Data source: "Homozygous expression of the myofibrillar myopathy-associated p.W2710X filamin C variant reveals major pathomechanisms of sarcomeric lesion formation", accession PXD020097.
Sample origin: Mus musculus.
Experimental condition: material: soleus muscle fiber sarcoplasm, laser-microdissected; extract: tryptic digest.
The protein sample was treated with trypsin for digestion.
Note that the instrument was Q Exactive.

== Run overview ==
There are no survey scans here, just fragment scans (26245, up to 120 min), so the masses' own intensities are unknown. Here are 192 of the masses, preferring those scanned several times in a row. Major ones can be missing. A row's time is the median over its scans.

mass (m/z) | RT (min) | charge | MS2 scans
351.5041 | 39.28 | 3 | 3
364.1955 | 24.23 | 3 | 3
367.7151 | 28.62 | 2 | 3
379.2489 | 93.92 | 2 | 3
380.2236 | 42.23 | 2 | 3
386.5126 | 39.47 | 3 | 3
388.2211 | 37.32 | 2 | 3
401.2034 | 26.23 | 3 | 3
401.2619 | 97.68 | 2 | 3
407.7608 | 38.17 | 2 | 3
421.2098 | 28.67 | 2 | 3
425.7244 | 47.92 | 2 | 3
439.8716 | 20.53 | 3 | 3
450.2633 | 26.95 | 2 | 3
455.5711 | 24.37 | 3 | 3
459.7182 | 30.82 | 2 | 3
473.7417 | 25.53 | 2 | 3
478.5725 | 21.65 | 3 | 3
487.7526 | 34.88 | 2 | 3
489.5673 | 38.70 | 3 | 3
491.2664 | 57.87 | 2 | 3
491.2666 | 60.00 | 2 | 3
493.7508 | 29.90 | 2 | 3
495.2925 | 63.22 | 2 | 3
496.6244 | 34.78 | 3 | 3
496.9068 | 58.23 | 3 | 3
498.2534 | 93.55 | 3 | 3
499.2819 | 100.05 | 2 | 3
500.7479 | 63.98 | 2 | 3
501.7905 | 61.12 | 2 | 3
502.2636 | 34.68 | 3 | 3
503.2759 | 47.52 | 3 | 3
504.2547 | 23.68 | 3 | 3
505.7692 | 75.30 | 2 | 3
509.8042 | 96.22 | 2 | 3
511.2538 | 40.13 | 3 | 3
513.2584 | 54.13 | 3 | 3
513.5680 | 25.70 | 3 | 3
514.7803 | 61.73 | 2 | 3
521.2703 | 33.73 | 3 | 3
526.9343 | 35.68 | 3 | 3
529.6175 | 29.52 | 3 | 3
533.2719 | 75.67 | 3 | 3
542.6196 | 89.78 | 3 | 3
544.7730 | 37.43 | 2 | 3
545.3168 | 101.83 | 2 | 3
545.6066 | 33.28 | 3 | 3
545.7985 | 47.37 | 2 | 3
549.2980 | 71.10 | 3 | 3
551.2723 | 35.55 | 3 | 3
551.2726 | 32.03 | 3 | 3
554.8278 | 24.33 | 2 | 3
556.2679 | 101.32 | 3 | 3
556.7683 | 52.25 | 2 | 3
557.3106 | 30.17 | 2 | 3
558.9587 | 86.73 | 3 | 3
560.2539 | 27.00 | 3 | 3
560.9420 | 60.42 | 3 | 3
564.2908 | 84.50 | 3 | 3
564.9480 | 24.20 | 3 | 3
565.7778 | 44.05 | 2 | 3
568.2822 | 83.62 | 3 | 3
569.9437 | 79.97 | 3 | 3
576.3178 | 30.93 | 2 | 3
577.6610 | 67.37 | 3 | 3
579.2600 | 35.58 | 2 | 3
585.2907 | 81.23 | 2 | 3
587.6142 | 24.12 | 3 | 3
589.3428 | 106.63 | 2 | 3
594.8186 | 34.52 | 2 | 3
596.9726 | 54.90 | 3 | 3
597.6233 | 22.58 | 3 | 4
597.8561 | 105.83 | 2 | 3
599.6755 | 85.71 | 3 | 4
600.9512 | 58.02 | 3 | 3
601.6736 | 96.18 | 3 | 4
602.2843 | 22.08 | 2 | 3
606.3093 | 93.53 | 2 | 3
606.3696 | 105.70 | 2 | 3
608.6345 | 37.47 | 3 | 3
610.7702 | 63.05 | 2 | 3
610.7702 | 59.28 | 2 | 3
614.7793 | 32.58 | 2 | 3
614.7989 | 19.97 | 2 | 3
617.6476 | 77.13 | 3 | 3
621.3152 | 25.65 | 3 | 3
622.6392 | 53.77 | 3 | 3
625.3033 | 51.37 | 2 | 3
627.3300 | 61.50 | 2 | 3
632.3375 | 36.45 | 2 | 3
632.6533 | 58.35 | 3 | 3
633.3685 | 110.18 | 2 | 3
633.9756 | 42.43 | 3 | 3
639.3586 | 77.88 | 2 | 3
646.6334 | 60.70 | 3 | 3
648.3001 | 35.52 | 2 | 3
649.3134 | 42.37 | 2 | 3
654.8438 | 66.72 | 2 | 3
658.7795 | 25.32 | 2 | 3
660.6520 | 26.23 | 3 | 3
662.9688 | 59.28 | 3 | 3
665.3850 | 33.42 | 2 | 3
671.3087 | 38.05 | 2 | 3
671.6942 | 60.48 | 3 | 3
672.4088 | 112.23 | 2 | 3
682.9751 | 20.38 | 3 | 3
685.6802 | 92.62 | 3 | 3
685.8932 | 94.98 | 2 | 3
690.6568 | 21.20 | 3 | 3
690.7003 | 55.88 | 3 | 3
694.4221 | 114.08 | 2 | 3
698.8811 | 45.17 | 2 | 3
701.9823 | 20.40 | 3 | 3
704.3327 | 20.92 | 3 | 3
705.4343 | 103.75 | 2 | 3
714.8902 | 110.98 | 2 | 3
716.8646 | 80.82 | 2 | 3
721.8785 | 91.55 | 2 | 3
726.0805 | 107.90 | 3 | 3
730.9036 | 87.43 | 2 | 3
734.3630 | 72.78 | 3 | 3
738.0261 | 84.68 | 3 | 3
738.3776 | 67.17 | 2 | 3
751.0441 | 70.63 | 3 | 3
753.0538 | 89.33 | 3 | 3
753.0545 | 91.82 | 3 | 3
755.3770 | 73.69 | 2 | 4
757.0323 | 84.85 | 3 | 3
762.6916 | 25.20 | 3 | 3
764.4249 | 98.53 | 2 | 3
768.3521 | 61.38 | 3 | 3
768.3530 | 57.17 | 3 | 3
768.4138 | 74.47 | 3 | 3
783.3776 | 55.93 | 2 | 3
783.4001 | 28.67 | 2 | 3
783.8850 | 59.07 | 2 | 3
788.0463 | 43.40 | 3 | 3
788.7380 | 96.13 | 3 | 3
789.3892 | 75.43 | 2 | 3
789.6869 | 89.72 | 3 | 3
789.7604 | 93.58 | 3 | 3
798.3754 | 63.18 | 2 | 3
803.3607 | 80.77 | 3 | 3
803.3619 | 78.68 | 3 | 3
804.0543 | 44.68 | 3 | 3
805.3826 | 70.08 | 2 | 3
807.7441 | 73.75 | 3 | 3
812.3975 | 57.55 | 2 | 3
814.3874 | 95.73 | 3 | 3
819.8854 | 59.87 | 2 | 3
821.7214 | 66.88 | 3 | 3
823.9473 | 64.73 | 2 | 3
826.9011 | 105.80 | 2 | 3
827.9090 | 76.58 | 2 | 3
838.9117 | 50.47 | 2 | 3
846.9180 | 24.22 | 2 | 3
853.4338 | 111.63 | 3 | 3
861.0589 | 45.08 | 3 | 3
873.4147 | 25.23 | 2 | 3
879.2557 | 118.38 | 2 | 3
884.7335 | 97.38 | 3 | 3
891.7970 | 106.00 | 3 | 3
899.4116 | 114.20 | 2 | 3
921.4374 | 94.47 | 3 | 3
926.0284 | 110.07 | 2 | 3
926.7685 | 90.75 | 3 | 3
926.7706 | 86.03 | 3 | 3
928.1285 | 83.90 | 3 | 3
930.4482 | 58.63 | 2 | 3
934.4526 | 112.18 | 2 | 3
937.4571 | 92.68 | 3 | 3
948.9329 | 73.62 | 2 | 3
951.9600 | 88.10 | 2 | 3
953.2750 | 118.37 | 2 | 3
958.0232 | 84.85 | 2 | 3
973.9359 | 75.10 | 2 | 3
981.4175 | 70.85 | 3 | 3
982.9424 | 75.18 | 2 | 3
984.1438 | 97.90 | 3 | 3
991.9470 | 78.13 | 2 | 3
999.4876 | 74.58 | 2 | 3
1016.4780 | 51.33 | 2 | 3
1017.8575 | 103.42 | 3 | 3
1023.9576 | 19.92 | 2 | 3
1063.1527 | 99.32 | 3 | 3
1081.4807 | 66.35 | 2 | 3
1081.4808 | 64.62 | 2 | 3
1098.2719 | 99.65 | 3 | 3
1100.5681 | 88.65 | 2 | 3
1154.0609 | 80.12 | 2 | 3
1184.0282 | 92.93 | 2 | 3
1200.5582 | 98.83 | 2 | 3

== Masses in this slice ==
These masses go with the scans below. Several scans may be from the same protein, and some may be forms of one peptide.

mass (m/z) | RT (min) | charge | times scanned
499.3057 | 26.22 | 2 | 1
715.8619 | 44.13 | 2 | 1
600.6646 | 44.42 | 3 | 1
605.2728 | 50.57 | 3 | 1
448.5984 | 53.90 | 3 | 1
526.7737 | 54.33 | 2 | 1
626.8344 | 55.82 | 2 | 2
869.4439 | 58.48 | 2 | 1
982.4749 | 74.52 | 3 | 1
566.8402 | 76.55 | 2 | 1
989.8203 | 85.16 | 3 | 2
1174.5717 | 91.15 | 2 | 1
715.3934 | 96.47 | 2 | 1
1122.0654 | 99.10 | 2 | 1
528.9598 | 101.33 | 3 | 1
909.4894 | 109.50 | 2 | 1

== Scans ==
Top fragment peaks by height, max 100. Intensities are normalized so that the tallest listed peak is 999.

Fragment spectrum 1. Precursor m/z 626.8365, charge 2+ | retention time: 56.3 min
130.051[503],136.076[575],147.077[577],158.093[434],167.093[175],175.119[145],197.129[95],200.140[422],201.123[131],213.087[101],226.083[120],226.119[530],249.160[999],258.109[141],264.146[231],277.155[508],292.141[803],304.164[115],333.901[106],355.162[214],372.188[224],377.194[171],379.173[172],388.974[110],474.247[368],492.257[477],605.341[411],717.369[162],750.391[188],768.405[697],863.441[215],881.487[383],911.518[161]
Identified fragments: no ion series assigned
Shortlist: unassigned

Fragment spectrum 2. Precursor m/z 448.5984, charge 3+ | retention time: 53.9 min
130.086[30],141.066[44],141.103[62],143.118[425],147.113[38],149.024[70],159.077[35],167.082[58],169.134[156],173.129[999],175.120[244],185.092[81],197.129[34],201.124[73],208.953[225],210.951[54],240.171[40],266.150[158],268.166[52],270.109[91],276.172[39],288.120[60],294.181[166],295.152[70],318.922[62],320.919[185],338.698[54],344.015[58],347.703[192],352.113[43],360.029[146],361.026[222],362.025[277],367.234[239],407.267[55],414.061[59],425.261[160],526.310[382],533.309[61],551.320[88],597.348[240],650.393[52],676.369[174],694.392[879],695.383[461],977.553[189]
Identified fragments: 175.120 y1, 425.261 y3, 526.310 y4, 597.348 y5, 694.392 y6, 347.703 y6++, 977.553 y9, 268.166 b2, 367.234 b3, 551.320 b5, 650.393 b6, 295.152 y2-NH3, 338.698 y6-H2O++, 533.309 b5-H2O, 143.118 a1, 240.171 a2, 167.082 internal PS-H2O, 169.134 internal PV-CO, 185.092 internal PS, 197.129 internal PV, 294.181 internal PVP
Shortlist:
1. (cam)-LPVPSVPATIHR, 75%
Source protein: Carnitine O-palmitoyltransferase 1, muscle isoform (Cpt1b, Q924X2), if the peptide is right

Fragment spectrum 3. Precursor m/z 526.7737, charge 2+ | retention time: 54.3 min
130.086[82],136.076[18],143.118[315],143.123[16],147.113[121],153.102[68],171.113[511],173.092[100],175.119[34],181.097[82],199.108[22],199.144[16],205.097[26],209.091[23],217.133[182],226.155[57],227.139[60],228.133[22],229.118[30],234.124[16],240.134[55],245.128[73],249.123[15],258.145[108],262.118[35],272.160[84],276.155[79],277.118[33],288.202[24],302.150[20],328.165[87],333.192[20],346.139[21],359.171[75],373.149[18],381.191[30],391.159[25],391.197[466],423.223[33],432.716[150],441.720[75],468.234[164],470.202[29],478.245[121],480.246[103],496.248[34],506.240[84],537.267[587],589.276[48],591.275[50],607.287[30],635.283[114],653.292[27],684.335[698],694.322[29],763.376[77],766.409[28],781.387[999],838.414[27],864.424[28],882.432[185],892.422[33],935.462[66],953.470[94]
Identified fragments: 147.113 y1, 276.155 y2, 423.223 y3, 480.246 y4, 537.267 y5, 684.335 y6, 781.387 y7, 391.197 y7++, 882.432 y8, 441.720 y8++, 953.470 y9, 171.113 b2, 272.160 b3, 130.086 y1-NH3, 258.145 y2-H2O, 763.376 y7-H2O, 864.424 y8-H2O, 432.716 y8-H2O++, 935.462 y9-H2O, 468.234 y9-H2O++, 153.102 b2-H2O, 143.118 a2, 173.092 internal AT, 181.097 internal TP-H2O, 199.108 internal TP, 205.097 internal FG, 217.133 internal PF-CO, 245.128 internal PF, 249.123 internal FE-CO, 262.118 internal FGG, 277.118 internal FE, 302.150 internal PFG, 359.171 internal PFGG, 391.159 internal GGFE, 506.240 internal PFGGF, 635.283 internal PFGGFE
Shortlist:
1. VATPFGGFEK, 99%
Source protein: Myozenin-2 (Myoz2, Q9JJW5)

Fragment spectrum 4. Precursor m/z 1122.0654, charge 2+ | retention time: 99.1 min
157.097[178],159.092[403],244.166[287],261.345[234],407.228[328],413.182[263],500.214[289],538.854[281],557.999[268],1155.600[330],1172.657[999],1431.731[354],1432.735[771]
Identified fragments: 244.166 y2, 407.228 y3, 1172.657 y10, 1431.731 y13, 500.214 b4, 157.097 a2, 413.182 internal PWE, 159.092 Imm-W
Shortlist:
1. SPWEQAIGSDPELLEALYPK, 90%
Source protein: Myozenin-2 (Myoz2, Q9JJW5)

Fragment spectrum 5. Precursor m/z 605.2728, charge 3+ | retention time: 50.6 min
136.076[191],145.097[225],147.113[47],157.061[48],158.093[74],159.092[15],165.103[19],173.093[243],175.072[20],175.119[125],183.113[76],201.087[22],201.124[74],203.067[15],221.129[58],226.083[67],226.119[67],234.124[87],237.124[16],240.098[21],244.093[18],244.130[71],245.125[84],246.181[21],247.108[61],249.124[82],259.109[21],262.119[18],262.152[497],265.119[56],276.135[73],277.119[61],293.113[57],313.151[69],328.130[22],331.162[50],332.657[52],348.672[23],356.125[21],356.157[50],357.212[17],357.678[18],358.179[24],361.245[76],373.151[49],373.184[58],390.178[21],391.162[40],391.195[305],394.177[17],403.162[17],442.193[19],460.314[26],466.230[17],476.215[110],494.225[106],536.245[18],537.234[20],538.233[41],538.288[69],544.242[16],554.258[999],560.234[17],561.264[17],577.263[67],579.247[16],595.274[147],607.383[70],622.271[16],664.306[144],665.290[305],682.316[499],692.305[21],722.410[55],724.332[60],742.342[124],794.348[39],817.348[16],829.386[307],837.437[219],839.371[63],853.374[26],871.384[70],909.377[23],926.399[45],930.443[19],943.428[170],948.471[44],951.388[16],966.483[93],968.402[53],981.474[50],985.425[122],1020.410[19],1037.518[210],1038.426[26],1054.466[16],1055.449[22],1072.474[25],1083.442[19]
Identified fragments: 175.119 y1, 262.152 y2, 391.195 y3, 554.258 y4, 682.316 y5, 829.386 y6, 943.428 y7, 1072.474 y8, 203.067 b2, 331.162 b3, 494.225 b4, 595.274 b5, 742.342 b6, 871.384 b7, 985.425 b8, 158.093 y1-NH3, 245.125 y2-NH3, 373.184 y3-H2O, 536.245 y4-H2O, 537.234 y4-NH3, 664.306 y5-H2O, 665.290 y5-NH3, 332.657 y5-H2O++, 926.399 y7-NH3, 1054.466 y8-H2O, 1055.449 y8-NH3, 313.151 b3-H2O, 476.215 b4-H2O, 577.263 b5-H2O, 724.332 b6-H2O, 853.374 b7-H2O, 968.402 b8-NH3, 622.271 b10-NH3++, 175.072 a2, 466.230 a4, 221.129 internal TF-CO, 226.083 internal EN-H2O, 234.124 internal NF-CO, 237.124 internal YT-CO, 244.093 internal EN, 244.130 internal DK, 247.108 internal YT-H2O, 249.124 internal TF, 259.109 internal FE-H2O, 262.119 internal NF, 265.119 internal YT, 276.135 internal FQ, 277.119 internal FE, 293.113 internal YE, 373.151 internal FEN-H2O, 390.178 internal NFQ, 391.162 internal FEN, 538.233 internal FENF, 136.076 Imm-Y
Shortlist:
1. SDKYTFENFQYESR, 99%
Source protein: Myozenin-2 (Myoz2, Q9JJW5)

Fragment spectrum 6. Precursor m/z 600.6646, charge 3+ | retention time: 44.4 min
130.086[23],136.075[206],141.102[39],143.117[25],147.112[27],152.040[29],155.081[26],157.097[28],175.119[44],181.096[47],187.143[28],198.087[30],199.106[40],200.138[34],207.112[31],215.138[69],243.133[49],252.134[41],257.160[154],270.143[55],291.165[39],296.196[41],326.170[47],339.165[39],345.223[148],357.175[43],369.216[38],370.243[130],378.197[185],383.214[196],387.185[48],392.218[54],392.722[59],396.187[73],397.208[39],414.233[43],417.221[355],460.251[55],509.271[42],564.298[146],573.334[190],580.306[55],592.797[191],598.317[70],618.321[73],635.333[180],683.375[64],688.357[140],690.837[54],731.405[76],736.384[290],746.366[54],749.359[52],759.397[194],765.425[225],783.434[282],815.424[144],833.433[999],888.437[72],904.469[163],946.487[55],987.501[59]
Identified fragments: 147.112 y1, 291.165 y3, 378.197 y4, 564.298 y6, 635.333 y7, 736.384 y8, 833.433 y9, 417.221 y9++, 904.469 y10, 257.160 b2, 370.243 b3, 783.434 b8, 392.218 b8++, 130.086 y1-NH3, 815.424 y9-H2O, 765.425 b8-H2O, 383.214 b8-H2O++, 155.081 internal PG, 181.096 internal PT-H2O, 187.143 internal TL-CO, 199.106 internal PT, 215.138 internal TL, 252.134 internal APT-H2O, 270.143 internal APT, 357.175 internal PTAS
Shortlist:
1. (cam)-AKIPGTGTLAPTASVSGSK, 75%
Source protein: Reticulon-2 (Rtn2, O70622), if the peptide is right

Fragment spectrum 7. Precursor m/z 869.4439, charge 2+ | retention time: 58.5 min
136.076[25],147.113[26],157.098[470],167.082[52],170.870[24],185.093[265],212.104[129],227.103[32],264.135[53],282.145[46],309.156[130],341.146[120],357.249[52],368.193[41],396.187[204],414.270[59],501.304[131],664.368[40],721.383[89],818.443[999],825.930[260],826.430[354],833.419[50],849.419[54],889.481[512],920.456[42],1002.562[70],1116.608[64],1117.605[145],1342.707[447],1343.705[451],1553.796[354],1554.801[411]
Identified fragments: 147.113 y1, 357.249 y3, 414.270 y4, 501.304 y5, 664.368 y6, 721.383 y7, 818.443 y8, 889.481 y9, 1002.562 y10, 1116.608 y11, 1342.707 y13, 1553.796 y15, 825.930 y16++, 185.093 b2, 282.145 b3, 396.187 b4, 849.419 b8, 920.456 b9, 167.082 b2-H2O, 264.135 b3-H2O, 157.098 a2, 368.193 a4, 212.104 internal PN, 227.103 internal PE, 309.156 internal PPN, 341.146 internal NPE, 136.076 Imm-Y, 826.430 y16++ iso1, 1343.705 y13 iso1, 1554.801 y15 iso1
Shortlist:
1. SPPNPENIAPGYSGPLK, 99%
Source protein: Myozenin-2 (Myoz2, Q9JJW5)

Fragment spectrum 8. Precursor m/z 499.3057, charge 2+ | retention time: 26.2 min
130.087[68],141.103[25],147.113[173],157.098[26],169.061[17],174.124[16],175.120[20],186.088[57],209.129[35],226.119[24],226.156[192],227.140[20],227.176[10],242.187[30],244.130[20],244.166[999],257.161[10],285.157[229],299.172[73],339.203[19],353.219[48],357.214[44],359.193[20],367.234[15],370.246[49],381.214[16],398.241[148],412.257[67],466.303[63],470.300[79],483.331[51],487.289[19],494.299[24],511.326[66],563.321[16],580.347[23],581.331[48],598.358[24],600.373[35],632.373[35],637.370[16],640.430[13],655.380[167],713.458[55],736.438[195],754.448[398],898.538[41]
Identified fragments: 147.113 y1, 244.166 y2, 359.193 y3, 487.289 y4, 600.373 y5, 713.458 y6, 898.538 y8, 157.098 b2, 285.157 b3, 398.241 b4, 511.326 b5, 754.448 b7, 130.087 y1-NH3, 226.156 y2-H2O, 227.140 y2-NH3, 412.257 y7-H2O++, 381.214 b4-NH3, 494.299 b5-NH3, 736.438 b7-H2O, 257.161 a3, 370.246 a4, 483.331 a5, 186.088 internal GQ, 227.176 internal LL, 242.187 internal LK, 244.130 internal KD, 299.172 internal GQL, 357.214 internal LKD, 470.300 internal LLKD
Shortlist:
1. VGQLLKDPK, 99%
Source protein: ATP synthase peripheral stalk subunit OSCP, mitochondrial (Atp5po, Q9DB20)

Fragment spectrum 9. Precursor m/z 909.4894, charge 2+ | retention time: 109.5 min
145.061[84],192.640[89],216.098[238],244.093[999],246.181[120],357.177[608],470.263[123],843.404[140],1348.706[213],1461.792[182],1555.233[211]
Identified fragments: 246.181 y2, 1348.706 y11, 1461.792 y12, 244.093 b2, 357.177 b3, 470.263 b4, 145.061 a1, 216.098 a2
Shortlist:
1. (cam)-DALLQYLEQQALEVK, 40%
Source protein: Tropomodulin-4 (Tmod4, Q9JLH8), if the peptide is right

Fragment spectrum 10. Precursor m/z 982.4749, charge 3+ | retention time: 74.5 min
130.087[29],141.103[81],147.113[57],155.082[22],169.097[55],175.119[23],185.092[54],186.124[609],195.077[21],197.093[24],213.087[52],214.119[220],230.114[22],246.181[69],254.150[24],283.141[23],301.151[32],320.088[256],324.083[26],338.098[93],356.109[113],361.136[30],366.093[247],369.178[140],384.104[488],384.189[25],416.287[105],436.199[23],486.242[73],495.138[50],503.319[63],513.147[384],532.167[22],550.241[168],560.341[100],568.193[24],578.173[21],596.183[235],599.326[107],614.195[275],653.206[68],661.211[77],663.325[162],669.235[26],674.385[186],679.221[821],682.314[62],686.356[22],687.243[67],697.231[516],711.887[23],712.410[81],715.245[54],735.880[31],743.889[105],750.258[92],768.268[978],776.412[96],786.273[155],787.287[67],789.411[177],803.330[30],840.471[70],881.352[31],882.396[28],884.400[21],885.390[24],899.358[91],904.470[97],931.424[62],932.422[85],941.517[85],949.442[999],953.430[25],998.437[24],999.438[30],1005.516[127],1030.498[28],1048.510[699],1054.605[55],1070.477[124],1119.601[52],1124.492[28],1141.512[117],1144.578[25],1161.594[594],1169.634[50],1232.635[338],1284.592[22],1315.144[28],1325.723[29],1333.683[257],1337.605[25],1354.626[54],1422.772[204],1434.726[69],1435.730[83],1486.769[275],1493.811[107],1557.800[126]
Identified fragments: no ion series assigned
Shortlist: no peptide assigned

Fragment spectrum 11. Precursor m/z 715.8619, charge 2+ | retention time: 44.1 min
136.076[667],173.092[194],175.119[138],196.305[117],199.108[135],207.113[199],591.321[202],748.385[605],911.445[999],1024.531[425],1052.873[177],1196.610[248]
Identified fragments: 748.385 y7, 911.445 y8, 1024.531 y9, 1196.610 y11, 207.113 a2, 173.092 internal AT, 136.076 Imm-Y
Shortlist:
1. YATALYSAASK(fo)EK, 25%
2. YATALYSAASKEK(fo), 10%
Source protein: ATP synthase peripheral stalk subunit OSCP, mitochondrial (Atp5po, Q9DB20), if the peptide is right

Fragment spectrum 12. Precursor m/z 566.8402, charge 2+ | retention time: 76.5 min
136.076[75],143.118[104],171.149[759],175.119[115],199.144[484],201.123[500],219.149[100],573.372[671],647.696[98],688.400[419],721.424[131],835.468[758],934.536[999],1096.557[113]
Identified fragments: 175.119 y1, 573.372 y5, 688.400 y6, 835.468 y7, 934.536 y8, 199.144 b2, 171.149 a2, 201.123 internal IS
Shortlist:
1. VVVFDISVVR, 99%
Source protein: Leucine-rich repeat-containing protein 2 (Lrrc2, Q8VDB8)

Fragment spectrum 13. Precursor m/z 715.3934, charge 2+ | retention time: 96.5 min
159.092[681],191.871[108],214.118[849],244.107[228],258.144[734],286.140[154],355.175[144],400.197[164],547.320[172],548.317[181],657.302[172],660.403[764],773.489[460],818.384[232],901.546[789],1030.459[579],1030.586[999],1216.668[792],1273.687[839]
Identified fragments: 547.320 y5, 660.403 y6, 773.489 y7, 901.546 y8, 1030.586 y9, 1216.668 y10, 1273.687 y11, 214.118 b2, 400.197 b3, 657.302 b5, 244.107 internal GW, 159.092 Imm-W
Shortlist:
1. (cam)-VGWEQLLTSIAR, 85%
Source protein: Alpha-actinin-3 (Actn3, O88990)

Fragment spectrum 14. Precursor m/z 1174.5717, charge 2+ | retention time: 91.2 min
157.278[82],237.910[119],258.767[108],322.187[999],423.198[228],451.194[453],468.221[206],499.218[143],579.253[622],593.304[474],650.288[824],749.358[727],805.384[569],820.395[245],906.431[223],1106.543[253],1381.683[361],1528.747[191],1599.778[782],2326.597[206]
Identified fragments: 322.187 y2, 593.304 y5, 805.384 y7, 906.431 y8, 1106.543 y10, 1381.683 y12, 1528.747 y13, 1599.778 y14, 451.194 b4, 579.253 b5, 650.288 b6, 749.358 b7, 820.395 b8, 423.198 a4
Shortlist:
1. (ac)-AEAHQAVAFQFTVTPDGVDFR, 99%
Source protein: Carnitine O-palmitoyltransferase 1, muscle isoform (Cpt1b, Q924X2)

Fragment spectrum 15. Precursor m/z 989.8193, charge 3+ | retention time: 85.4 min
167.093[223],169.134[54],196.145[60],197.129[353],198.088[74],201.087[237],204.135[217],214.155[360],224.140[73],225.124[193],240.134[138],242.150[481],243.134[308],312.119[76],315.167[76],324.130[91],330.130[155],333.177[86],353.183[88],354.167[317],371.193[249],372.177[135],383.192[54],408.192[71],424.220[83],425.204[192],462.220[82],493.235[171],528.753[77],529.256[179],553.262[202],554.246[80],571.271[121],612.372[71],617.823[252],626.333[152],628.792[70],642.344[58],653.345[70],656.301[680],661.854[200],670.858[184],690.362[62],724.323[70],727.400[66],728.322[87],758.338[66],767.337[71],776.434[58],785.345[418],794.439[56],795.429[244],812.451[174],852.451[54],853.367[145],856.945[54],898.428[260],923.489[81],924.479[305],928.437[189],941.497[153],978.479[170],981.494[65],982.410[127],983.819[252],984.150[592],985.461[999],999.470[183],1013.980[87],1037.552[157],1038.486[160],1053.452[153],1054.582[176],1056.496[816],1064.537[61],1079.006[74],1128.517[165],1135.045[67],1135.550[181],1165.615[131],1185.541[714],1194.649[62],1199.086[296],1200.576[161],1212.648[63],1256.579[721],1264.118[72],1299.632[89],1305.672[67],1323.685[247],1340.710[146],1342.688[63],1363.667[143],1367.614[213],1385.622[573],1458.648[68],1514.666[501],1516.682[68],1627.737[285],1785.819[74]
Identified fragments: no ion series assigned
Shortlist: none found

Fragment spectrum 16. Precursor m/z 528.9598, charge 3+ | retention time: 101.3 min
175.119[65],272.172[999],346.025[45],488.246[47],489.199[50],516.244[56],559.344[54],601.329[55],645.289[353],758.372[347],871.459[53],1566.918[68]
Identified fragments: 175.119 y1, 272.172 y2, 488.246 y4, 601.329 y5, 516.244 b4, 645.289 b5, 758.372 b6, 871.459 b7, 489.199 internal PDFE
Shortlist:
1. (cam)-VPDFELLLLTDPR, 75%
Source protein: Myozenin-2 (Myoz2, Q9JJW5), if the peptide is right

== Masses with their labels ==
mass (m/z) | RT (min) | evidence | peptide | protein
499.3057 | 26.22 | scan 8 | VGQLLKDPK | Atp5po
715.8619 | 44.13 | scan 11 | YATALYSAASK(fo)EK (only a guess) | Atp5po, if the peptide is right
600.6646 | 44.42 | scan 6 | (cam)-AKIPGTGTLAPTASVSGSK (uncertain) | Rtn2, if the peptide is right
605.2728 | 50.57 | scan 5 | SDKYTFENFQYESR | Myoz2
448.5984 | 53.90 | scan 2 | (cam)-LPVPSVPATIHR (uncertain) | Cpt1b, if the peptide is right
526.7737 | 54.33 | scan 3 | VATPFGGFEK | Myoz2
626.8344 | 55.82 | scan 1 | unknown | -
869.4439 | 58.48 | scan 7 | SPPNPENIAPGYSGPLK | Myoz2
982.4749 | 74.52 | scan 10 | unknown | -
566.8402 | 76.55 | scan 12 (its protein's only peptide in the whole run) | VVVFDISVVR | Lrrc2 (rests on one peptide)
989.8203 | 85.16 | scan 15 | unknown | -
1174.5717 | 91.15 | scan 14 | (ac)-AEAHQAVAFQFTVTPDGVDFR | Cpt1b
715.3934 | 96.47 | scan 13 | (cam)-VGWEQLLTSIAR | Actn3
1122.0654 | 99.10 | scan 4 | SPWEQAIGSDPELLEALYPK | Myoz2
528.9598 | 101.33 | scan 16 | (cam)-VPDFELLLLTDPR (uncertain) | Myoz2, if the peptide is right
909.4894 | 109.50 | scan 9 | (cam)-DALLQYLEQQALEVK (only a guess) | Tmod4, if the peptide is right

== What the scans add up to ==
- Scans 3, 4, 5 and 7: 4 peptides of Myozenin-2 (Myoz2, Q9JJW5). These scans cover residues 65-78, 116-132, 150-169 and 188-197 of its 264 residues. Scan 16 may belong here too.